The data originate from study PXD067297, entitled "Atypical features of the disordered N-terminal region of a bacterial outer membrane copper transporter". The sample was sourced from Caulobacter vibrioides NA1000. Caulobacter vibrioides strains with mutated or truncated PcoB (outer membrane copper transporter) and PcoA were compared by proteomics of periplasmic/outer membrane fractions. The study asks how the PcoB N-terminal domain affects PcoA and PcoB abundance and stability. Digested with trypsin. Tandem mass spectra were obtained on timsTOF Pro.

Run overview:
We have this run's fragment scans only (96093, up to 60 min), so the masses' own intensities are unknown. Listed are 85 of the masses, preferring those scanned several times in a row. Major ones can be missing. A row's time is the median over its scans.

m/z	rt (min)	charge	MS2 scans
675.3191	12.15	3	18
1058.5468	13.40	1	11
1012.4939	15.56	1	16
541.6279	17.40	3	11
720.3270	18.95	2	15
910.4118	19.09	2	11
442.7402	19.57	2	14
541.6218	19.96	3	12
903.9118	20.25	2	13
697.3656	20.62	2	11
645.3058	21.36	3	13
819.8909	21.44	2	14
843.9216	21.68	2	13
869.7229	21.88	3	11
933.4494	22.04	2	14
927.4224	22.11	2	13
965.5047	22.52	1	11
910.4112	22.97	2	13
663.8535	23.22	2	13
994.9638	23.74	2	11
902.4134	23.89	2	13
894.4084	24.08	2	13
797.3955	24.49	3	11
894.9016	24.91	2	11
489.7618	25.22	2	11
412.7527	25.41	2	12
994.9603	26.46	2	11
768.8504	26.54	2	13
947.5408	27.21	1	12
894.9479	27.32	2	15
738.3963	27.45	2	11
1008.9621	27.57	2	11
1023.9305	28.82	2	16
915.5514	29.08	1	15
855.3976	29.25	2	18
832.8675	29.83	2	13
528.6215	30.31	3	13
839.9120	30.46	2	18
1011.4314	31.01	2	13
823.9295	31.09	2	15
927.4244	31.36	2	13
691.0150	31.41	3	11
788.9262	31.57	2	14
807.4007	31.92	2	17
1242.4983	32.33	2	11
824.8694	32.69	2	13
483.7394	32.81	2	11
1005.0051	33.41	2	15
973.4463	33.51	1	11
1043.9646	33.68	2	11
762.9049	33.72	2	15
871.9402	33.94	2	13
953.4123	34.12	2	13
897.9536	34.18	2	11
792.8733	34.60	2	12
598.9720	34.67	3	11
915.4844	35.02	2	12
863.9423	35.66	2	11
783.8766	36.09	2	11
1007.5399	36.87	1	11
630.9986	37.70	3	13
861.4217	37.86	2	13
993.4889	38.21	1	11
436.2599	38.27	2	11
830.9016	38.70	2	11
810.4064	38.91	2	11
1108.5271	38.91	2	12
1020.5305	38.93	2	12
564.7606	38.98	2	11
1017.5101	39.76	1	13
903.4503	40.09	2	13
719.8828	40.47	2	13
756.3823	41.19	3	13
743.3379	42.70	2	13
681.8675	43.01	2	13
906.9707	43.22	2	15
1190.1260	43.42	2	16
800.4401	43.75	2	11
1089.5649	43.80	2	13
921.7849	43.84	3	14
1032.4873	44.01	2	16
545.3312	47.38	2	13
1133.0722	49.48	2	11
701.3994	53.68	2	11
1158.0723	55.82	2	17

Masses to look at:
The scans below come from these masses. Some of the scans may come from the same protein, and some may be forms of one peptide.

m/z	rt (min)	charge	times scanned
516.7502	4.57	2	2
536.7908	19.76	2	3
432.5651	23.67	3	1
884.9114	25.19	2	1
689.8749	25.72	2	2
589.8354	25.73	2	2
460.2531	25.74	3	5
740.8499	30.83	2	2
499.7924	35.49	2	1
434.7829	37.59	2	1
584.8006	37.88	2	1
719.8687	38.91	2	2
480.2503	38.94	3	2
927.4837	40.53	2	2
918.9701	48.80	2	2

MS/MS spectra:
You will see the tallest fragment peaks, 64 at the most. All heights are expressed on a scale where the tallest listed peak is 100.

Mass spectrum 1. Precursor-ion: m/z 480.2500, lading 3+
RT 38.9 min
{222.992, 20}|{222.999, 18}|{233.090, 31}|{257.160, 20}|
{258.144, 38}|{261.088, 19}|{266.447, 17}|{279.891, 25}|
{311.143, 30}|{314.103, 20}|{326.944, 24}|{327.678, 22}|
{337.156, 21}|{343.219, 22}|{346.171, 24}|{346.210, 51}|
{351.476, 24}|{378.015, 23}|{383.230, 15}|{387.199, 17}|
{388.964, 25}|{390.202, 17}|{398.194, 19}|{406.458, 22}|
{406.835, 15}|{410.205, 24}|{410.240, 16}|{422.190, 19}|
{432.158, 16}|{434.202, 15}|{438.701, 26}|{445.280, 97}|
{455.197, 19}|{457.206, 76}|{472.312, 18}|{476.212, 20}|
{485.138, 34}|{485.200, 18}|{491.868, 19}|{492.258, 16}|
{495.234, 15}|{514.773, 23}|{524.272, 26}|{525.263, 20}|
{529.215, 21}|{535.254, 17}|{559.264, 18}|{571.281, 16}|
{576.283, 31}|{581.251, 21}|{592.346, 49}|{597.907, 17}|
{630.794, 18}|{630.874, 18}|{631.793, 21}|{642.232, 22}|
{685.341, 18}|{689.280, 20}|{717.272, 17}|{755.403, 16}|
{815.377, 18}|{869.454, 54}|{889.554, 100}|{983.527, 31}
Peak annotations:
  346.21 y3 +AQK
  445.28 y4 +V
  592.35 y5 +F
  869.45 y7 +NY
  457.21 b5
  257.16 y2-18
  258.14 y2-17
Candidate peptides:
1. GDVNAINYFVAQK (99%)

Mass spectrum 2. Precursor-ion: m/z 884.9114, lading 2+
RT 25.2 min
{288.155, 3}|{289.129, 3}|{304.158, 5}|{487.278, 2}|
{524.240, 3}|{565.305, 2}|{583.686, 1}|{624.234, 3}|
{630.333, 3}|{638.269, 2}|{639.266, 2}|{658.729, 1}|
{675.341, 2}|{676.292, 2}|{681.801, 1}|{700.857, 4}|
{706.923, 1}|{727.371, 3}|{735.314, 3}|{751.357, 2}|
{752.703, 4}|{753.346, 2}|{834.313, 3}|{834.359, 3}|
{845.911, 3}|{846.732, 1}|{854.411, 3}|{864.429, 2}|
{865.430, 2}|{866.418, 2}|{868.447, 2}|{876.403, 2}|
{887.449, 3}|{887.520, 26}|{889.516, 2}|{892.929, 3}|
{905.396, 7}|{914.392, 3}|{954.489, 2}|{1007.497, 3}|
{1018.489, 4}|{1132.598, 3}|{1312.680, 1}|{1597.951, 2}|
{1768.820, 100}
Peak annotations:
  304.16 y2 +ER
  676.29 y5 +EQD
  834.36 y7 +AS
  905.40 y8 +A
  1018.49 y9 +L
  289.13 b2 +C(+57.02)K
  638.27 b5 +DAY
  751.36 b6 +L
  864.43 b7 +L
  876.40 prec-17^2+
  1768.82 prec
Candidate peptides:
1. C(+57.02)KDAYLLAASEQDER (90%)

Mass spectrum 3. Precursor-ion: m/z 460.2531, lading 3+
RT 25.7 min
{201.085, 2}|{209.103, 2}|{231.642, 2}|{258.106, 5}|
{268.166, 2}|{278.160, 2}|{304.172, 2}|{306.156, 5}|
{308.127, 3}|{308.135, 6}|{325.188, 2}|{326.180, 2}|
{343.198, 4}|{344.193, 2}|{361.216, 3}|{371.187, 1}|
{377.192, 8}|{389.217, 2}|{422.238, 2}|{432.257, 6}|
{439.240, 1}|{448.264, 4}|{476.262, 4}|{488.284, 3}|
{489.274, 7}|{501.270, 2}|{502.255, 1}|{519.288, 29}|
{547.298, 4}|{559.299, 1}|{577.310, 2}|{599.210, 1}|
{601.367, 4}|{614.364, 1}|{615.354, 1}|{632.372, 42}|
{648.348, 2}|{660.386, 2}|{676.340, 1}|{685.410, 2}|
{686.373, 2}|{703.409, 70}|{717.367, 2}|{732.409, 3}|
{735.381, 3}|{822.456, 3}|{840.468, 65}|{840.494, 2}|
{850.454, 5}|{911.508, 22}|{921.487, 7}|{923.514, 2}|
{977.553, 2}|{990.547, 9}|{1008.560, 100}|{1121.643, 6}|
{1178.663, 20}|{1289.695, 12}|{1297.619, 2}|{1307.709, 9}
Peak annotations:
  361.22 y3 +SVR
  432.26 y4 +A
  519.29 y5 +S
  632.37 y6 +L
  703.41 y7 +A
  840.47 y8 +H
  911.51 y9 +A
  1008.56 y10 +P
  1121.64 y11 +L
  1178.66 y12 +G
  1307.71 y13 +E
  201.09 b2 +AE
  258.11 b3 +G
  371.19 b4 +L
  676.34 b7 +PAH
  344.19 y3-17
  501.27 y5-18
  502.26 y5-17
  614.36 y6-18
  615.35 y6-17
  686.37 y7-17
  343.20 y7-18^2+
  822.46 y8-18
  990.55 y10-18
  1289.70 y13-18
  648.35 a7
  209.10 internal-AH
  268.17 internal-GLP
  306.16 internal-PAH
  377.19 internal-PAHA
  577.31 internal-PAHALS
Candidate peptides:
1. AEGLPAHALSASVR (99%)

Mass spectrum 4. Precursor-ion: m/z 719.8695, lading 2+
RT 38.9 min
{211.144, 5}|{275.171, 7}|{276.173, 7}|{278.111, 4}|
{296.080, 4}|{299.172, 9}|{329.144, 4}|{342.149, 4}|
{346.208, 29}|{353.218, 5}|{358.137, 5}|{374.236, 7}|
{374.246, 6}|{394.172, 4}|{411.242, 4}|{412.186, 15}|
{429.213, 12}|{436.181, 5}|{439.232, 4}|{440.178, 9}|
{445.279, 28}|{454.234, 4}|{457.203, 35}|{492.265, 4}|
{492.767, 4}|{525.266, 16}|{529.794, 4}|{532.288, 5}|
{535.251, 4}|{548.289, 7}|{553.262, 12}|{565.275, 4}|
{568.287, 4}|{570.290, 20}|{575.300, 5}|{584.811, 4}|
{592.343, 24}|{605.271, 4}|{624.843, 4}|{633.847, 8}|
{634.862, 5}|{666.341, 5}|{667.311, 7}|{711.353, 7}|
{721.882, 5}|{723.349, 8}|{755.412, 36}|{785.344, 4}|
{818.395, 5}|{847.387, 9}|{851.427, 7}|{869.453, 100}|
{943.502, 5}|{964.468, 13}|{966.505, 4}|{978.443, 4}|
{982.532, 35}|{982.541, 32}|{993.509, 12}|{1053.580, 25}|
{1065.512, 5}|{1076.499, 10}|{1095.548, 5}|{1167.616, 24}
Same neutral mass as scan 1, at another charge and at about the same time. The peaks in common include scan 1's b5, y3, y4, y5 and y7.
Peak annotations:
  275.17 y2 +QK
  346.21 y3 +A
  445.28 y4 +V
  592.34 y5 +F
  755.41 y6 +Y
  869.45 y7 +N
  982.53 y8 +I
  1053.58 y9 +A
  1167.62 y10 +N
  633.85 y11^2+ +V
  457.20 b5
  570.29 b6 +I
  847.39 b8 +NY
  440.18 b5-17
  553.26 b6-17
  667.31 b7-17
  1076.50 b10-17
  429.21 a5
  711.35 prec-17^2+
  299.17 internal-NAI
  329.14 internal-DVN
Candidate peptides:
1. GDVNAINYFVAQK (99%)

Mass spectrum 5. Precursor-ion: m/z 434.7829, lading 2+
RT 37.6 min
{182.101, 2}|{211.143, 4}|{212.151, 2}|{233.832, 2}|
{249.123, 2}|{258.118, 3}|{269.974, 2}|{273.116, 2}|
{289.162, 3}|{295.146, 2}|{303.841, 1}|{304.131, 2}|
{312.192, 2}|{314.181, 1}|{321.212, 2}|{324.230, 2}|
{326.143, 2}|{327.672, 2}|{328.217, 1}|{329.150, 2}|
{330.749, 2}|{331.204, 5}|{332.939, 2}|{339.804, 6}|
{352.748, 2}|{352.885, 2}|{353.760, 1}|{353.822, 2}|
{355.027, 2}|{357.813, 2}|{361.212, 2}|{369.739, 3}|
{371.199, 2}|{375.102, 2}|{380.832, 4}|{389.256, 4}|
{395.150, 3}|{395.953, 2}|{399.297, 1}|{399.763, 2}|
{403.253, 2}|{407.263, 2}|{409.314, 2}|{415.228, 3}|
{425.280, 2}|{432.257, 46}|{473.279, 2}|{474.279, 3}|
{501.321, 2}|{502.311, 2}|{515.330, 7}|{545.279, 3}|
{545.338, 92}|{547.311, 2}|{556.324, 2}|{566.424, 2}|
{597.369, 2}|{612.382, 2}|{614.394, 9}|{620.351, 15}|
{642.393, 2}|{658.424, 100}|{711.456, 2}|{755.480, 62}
Peak annotations:
  331.20 y3 +VGR
  432.26 y4 +T
  545.34 y5 +L
  658.42 y6 +L
  755.48 y7 +P
  211.14 b2 +LP
  324.23 b3 +L
  314.18 y3-17
  415.23 y4-17
Candidate peptides:
1. LPLLTVGR (99%)

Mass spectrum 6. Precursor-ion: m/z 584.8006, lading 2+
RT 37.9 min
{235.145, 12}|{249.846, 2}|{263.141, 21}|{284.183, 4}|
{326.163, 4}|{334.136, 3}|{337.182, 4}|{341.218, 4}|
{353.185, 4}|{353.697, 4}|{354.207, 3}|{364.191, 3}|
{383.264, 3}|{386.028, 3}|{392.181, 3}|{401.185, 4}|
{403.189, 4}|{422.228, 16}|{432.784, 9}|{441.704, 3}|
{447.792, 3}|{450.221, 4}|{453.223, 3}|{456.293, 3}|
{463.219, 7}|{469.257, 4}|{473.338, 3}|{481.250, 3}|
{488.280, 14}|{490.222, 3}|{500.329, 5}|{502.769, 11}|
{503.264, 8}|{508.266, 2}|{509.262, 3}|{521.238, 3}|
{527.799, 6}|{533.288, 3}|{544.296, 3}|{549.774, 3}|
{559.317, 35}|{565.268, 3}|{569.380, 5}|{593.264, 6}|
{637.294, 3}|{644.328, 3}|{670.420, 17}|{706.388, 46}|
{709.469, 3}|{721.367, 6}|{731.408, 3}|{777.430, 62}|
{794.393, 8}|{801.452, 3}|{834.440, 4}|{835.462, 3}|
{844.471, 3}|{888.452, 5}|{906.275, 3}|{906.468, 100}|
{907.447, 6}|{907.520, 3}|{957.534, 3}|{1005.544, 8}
Peak annotations:
  488.28 y4
  559.32 y5 +A
  706.39 y6 +F
  353.70 y6^2+
  777.43 y7 +A
  906.47 y8 +E
  1005.54 y9 +V
  503.26 y9^2+
  263.14 b2 +YV
  392.18 b3 +E
  463.22 b4 +A
  888.45 y8-18
  235.15 a2
  364.19 a3
Candidate peptides:
1. YVEAFAELAR (99%)

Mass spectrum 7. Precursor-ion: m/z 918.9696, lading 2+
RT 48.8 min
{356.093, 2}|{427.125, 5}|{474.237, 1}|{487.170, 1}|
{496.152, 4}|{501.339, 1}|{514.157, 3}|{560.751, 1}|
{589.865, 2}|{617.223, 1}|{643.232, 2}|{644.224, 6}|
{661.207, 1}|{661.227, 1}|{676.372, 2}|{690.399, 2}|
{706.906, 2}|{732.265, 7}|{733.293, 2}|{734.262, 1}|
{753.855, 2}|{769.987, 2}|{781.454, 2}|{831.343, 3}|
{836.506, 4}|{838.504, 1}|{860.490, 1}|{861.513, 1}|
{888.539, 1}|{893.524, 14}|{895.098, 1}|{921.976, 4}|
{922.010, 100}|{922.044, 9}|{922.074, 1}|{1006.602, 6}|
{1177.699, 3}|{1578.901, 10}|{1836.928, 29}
Peak annotations:
  501.34 y5
  836.51 y8 +PHT
  893.52 y9 +G
  1006.60 y10 +L
  1578.90 y16
  356.09 b3 +C(+39.99)DP
  427.13 b4 +A
  514.16 b5 +S
  661.23 b6 +F
  732.27 b7 +A
  831.34 b8 +V
  753.86 b15^2+
  781.45 y16-17^2+
  496.15 b5-18
  1836.93 prec
  474.24 internal-PASFA
Candidate peptides:
1. C(+39.99)DPASFAVLGPHTVALAK (75%)
2. none of these (25%)

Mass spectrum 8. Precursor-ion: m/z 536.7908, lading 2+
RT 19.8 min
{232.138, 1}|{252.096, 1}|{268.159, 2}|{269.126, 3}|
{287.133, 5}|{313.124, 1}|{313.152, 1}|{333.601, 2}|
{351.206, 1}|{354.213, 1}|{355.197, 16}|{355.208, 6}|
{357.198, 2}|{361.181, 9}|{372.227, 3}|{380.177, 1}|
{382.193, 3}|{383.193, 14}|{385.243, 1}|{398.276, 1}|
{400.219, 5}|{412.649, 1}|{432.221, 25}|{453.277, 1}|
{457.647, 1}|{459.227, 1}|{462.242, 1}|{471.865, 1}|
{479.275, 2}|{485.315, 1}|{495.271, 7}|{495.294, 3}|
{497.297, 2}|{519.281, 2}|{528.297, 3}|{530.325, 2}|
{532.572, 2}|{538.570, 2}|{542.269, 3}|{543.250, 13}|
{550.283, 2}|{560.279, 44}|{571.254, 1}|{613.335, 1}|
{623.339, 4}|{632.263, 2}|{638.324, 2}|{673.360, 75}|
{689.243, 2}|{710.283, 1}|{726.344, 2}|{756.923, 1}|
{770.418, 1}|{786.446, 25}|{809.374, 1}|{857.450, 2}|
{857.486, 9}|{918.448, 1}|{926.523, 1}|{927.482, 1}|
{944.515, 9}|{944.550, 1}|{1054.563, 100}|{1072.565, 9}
Peak annotations:
  232.14 y2 +GR
  361.18 y3 +E
  432.22 y4 +A
  560.28 y5 +Q
  673.36 y6 +L
  786.45 y7 +I
  857.49 y8 +A
  944.52 y9 +S
  287.13 b3 +QSA
  400.22 b4 +I
  542.27 y5-18
  543.25 y5-17
  927.48 y9-17
  269.13 b3-18
  383.19 b4-17
  495.29 b5-18
  372.23 a4
  385.24 internal-SAIL
Candidate peptides:
1. QSAILQAEGR (99%)

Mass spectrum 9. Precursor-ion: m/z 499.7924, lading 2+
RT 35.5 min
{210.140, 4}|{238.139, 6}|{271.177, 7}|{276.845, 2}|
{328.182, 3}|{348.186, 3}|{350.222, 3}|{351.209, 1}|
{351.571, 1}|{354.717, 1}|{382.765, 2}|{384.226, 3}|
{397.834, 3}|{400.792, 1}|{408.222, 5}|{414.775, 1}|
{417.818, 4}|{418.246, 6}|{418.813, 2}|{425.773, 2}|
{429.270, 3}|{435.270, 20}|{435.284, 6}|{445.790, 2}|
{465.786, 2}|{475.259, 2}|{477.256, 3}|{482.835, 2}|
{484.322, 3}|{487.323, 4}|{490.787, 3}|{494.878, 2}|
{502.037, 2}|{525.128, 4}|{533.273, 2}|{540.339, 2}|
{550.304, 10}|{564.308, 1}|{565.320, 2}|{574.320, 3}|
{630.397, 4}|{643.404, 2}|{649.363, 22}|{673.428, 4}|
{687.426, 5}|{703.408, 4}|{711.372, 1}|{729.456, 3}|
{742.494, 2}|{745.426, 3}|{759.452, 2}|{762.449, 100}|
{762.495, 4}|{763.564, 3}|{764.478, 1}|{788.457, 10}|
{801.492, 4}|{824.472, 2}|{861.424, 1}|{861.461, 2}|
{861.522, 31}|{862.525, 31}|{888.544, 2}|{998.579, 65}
Peak annotations:
  435.27 y3 +FIR
  550.30 y4 +D
  649.36 y5 +V
  762.45 y6 +L
  861.52 y7 +V
  350.22 b3 +HVL
  564.31 b5 +VD
  711.37 b6 +F
  824.47 b7 +I
  271.18 y2-17
  418.25 y3-17
  533.27 y4-17
  745.43 y6-17
  490.79 prec-18^2+
  998.58 prec
  862.53 y7 isotope
Candidate peptides:
1. HVLVDFIR (99%)

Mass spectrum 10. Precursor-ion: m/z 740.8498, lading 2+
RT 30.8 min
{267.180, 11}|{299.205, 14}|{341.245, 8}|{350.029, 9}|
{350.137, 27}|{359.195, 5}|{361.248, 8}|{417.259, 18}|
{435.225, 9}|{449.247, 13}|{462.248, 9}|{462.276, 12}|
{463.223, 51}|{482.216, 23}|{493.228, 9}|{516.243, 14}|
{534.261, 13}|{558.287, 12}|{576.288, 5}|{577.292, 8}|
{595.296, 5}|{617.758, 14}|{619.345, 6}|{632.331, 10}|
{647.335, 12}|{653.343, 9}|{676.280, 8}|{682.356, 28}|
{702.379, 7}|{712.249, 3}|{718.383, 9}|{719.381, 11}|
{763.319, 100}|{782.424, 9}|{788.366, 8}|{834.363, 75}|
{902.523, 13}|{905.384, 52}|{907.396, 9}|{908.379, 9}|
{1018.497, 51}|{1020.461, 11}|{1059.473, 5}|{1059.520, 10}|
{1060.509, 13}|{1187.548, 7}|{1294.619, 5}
Against scan 2, the neutral mass is about 288.12 Da lighter. Recurring here: that scan's y5, y7, y8 and y9. Moved by the same mass: scan 2's b5 to 350.14 (b3 here), b6 to 463.22 (b4 here).
Peak annotations:
  676.28 y5
  763.32 y6 +S
  834.36 y7 +A
  905.38 y8 +A
  1018.50 y9 +L
  1294.62 y11 +YL
  350.14 b3 +DAY
  463.22 b4 +L
  647.34 b6 +LA
  718.38 b7 +A
  558.29 b5-18
  435.23 a4
  619.35 a6
Candidate peptides:
1. DAYLLAASEQDER (99%)

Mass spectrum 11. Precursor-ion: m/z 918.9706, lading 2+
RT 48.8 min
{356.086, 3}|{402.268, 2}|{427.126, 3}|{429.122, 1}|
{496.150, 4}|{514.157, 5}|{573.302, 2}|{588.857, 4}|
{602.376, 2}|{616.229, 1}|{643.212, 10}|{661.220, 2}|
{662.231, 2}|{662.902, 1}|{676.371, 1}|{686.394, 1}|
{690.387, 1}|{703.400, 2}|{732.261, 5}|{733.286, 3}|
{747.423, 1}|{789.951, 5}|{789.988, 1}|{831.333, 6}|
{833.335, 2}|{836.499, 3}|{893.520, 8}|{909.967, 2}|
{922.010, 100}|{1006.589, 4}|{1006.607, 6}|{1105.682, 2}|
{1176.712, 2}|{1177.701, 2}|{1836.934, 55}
Peak annotations:
  402.27 y4
  602.38 y6 +TV
  836.50 y8 +PH
  893.52 y9 +G
  1006.61 y10 +L
  1105.68 y11 +V
  1176.71 y12 +A
  588.86 y12^2+
  789.95 y16^2+
  356.09 b3 +C(+39.99)DP
  427.13 b4 +A
  514.16 b5 +S
  661.22 b6 +F
  732.26 b7 +A
  831.33 b8 +V
  496.15 b5-18
  643.21 b6-18
  909.97 prec-18^2+
  1836.93 prec
  573.30 internal-PASFAV
Candidate peptides:
1. C(+39.99)DPASFAVLGPHTVALAK (75%)
2. none of these (25%)

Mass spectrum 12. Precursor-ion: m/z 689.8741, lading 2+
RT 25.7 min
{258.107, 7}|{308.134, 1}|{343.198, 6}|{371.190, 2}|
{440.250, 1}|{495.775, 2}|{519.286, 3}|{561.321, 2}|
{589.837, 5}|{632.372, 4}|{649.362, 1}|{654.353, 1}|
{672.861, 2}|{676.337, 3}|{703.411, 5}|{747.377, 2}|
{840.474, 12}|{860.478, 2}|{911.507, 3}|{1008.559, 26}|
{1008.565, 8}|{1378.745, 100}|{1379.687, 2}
The same neutral mass as scan 3, at another charge and at about the same time. Shared peaks include scan 3's b4, b7, y5, y6, y7, y8, y9 and y10.
Peak annotations:
  519.29 y5
  632.37 y6 +L
  703.41 y7 +A
  840.47 y8 +H
  911.51 y9 +A
  1008.56 y10 +P
  561.32 y11^2+ +L
  589.84 y12^2+ +G
  654.35 y13^2+ +E
  258.11 b3 +AEG
  371.19 b4 +L
  676.34 b7 +PAH
  747.38 b8 +A
  860.48 b9 +L
  343.20 y7-18^2+
  495.78 y10-18^2+
  1378.75 prec
Candidate peptides:
1. AEGLPAHALSASVR (99%)

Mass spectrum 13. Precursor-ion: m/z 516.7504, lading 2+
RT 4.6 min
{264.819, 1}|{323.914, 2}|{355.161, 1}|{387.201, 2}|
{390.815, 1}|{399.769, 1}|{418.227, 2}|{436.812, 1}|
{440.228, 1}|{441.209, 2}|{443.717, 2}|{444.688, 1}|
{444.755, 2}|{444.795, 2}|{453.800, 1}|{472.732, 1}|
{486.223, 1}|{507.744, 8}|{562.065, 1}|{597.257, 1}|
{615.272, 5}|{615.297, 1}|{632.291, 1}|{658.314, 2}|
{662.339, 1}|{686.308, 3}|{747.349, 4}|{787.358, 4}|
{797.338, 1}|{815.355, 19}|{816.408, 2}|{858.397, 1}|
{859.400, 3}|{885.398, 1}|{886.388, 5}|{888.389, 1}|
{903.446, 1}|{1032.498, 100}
Peak annotations:
  418.23 y4
  747.35 y7 +EAE
  903.45 y8 +R
  486.22 b4
  615.27 b5 +E
  686.31 b6 +A
  815.36 b7 +E
  886.39 b8 +A
  443.72 y8-17^2+
  597.26 b5-18
  797.34 b7-18
  387.20 a3
  658.31 a6
  787.36 a7
  858.40 a8
  507.74 prec-18^2+
  1032.50 prec
Candidate peptides:
1. EREAEAEAK (99%)

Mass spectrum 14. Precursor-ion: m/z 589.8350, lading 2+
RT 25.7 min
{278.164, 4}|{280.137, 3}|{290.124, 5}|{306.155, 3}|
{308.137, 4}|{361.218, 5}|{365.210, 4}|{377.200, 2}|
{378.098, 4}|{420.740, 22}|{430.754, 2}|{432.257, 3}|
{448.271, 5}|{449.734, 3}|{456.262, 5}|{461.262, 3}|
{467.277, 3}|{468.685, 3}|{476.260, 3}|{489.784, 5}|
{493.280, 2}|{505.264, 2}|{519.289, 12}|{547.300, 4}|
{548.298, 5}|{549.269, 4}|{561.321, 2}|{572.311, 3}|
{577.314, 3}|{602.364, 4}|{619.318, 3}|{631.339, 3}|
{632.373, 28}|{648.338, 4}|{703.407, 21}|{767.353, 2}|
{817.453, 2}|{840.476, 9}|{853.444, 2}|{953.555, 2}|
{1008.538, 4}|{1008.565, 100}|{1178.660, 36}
Relative to scan 12, this peptide measures about 200.08 Da lighter. The peaks in common include scan 12's y5, y6, y7, y8, y10 and y11^2+. Shifted by that mass: scan 12's b7 to 476.26 (b5 here), b8 to 547.30 (b6 here).
Peak annotations:
  361.22 y3 +SVR
  432.26 y4 +A
  519.29 y5 +S
  632.37 y6 +L
  703.41 y7 +A
  840.48 y8 +H
  420.74 y8^2+
  456.26 y9^2+ +A
  1008.57 y10 +P
  561.32 y11^2+ +L
  476.26 b5
  547.30 b6 +A
  365.21 b8-18^2+
  1178.66 prec
  306.16 internal-PAH
  577.31 internal-PAHALS
Candidate peptides:
1. GLPAHALSASVR (99%)

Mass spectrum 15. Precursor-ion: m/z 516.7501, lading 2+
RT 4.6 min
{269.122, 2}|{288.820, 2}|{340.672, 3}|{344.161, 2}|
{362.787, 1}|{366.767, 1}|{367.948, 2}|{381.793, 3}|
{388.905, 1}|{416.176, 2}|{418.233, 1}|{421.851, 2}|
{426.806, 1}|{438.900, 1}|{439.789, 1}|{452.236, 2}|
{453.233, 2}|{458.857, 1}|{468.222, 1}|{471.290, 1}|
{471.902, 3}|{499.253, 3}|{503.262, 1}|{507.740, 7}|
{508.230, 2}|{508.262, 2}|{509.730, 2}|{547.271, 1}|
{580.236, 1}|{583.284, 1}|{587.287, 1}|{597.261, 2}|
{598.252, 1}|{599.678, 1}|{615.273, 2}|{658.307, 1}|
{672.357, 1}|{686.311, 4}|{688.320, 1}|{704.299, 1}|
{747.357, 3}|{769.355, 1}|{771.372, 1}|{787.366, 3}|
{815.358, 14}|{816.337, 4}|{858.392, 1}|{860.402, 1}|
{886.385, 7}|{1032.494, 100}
The same precursor as scan 13 and at about the same time. The peaks in common include scan 13's b5, b6, b7, b8, y4 and y7.
Peak annotations:
  418.23 y4
  547.27 y5 +E
  747.36 y7 +EA
  452.24 y8^2+ +R
  615.27 b5
  686.31 b6 +A
  815.36 b7 +E
  886.39 b8 +A
  269.12 b2-17
  468.22 b4-18
  597.26 b5-18
  598.25 b5-17
  787.37 a7
  858.39 a8
  507.74 prec-18^2+
  508.23 prec-17^2+
  1032.49 prec
Candidate peptides:
1. EREAEAEAK (99%)

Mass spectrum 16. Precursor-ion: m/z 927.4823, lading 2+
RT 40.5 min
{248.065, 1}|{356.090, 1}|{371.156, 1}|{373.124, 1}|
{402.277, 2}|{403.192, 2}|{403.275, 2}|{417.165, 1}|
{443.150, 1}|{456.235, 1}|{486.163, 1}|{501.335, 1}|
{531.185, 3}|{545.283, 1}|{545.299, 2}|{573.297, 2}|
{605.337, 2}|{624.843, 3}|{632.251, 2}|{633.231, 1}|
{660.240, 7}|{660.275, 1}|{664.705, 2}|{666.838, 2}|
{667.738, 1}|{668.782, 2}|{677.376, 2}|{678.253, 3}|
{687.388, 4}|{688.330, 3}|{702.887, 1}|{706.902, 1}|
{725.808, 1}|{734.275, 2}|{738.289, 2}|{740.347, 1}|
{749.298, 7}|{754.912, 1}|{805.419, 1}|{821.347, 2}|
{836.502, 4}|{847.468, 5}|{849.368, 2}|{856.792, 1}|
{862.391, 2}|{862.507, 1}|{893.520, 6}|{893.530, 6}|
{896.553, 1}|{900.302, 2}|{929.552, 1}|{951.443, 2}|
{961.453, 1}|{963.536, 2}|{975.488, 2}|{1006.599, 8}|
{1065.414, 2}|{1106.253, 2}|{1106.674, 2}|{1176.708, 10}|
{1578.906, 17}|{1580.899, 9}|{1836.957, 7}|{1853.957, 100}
Peak annotations:
  402.28 y4
  501.34 y5 +V
  836.50 y8 +PHT
  893.52 y9 +G
  1006.60 y10 +L
  1176.71 y12 +AV
  1578.91 y16
  847.47 y17^2+ +D
  373.12 b3 +C(+57.02)DP
  531.19 b5 +AS
  678.25 b6 +F
  749.30 b7 +A
  961.45 b9 +VL
  660.24 b6-18
  1853.96 prec
  371.16 internal-DPAS
Candidate peptides:
1. C(+57.02)DPASFAVLGPHTVALAK (99%)

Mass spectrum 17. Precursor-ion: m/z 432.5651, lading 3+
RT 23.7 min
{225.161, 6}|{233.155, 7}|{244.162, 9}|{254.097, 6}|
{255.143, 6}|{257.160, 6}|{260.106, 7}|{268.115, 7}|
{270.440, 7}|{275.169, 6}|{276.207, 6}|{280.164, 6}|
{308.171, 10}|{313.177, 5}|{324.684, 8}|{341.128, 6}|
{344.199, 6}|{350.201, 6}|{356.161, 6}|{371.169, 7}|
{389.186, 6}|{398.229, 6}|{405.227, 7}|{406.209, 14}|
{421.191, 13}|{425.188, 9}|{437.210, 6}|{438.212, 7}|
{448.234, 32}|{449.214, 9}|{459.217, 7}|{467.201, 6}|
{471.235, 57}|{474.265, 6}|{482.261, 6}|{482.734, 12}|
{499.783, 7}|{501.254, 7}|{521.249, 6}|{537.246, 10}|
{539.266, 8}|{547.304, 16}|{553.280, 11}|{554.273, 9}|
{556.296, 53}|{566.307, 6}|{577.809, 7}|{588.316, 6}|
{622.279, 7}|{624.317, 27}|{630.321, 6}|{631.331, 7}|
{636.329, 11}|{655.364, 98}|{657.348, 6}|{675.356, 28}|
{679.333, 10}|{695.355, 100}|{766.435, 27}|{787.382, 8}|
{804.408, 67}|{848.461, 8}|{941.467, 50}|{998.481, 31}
Peak annotations:
  448.23 y4
  547.30 y5 +V
  675.36 y6 +Q
  804.41 y7 +E
  941.47 y8 +H
  471.24 y8^2+
  998.48 y9 +G
  556.30 y10^2+ +I
  848.46 b8
  787.38 y7-17
  308.17 internal-IGH
Candidate peptides:
1. ALIGHEQVAAMR (99%)
Looks chimeric with: AVAAFMQK (2+, m/z 433.23): y2 275.17, y3 406.21, y4 553.28, y5 624.32, y6 695.36

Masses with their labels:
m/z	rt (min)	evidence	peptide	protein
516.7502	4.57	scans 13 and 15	EREAEAEAK	Protein QmcA (A0A0H3CDE5)
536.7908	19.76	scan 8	QSAILQAEGR	Protein QmcA (A0A0H3CDE5)
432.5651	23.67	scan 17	ALIGHEQVAAMR	Methyltransferase (A0A0H3C8J9)
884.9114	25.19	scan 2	C(+57.02)KDAYLLAASEQDER	UrcA family protein (A0A0H3CAK2)
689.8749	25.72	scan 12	AEGLPAHALSASVR	hisD
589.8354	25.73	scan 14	GLPAHALSASVR	hisD
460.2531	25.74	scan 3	AEGLPAHALSASVR	hisD
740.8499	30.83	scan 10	DAYLLAASEQDER	UrcA family protein (A0A0H3CAK2)
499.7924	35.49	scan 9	HVLVDFIR	Methyltransferase (A0A0H3C8J9)
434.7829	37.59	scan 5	LPLLTVGR	Methyltransferase (A0A0H3C8J9)
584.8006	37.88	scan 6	YVEAFAELAR	Protein QmcA (A0A0H3CDE5)
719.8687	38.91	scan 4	GDVNAINYFVAQK	Protein QmcA (A0A0H3CDE5)
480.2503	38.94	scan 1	GDVNAINYFVAQK	Protein QmcA (A0A0H3CDE5)
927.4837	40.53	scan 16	C(+57.02)DPASFAVLGPHTVALAK	hisD
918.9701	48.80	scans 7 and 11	C(+39.99)DPASFAVLGPHTVALAK (uncertain)	hisD, if the peptide is right

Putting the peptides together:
- Scans 1, 4, 6, 8, 13 and 15: 4 peptides of Protein QmcA (CCNA_03485, A0A0H3CDE5). These scans cover residues 206-215, 227-235 and 247-269 of its 324 residues.
- Scans 2 and 10: 2 peptides of UrcA family protein (CCNA_02728, A0A0H3CAK2). These scans cover residues 74-88 of its 101 residues.
- Scans 3, 12, 14 and 16: 3 peptides of Histidinol dehydrogenase (hisD, Q9A5V1). These scans cover residues 392-423 of its 428 residues. Scans 7 and 11 may belong here too.
- Scans 5, 9 and 17: 3 peptides of Methyltransferase (CCNA_01069, A0A0H3C8J9). These scans cover residues 30-37, 129-136 and 305-316 of its 511 residues.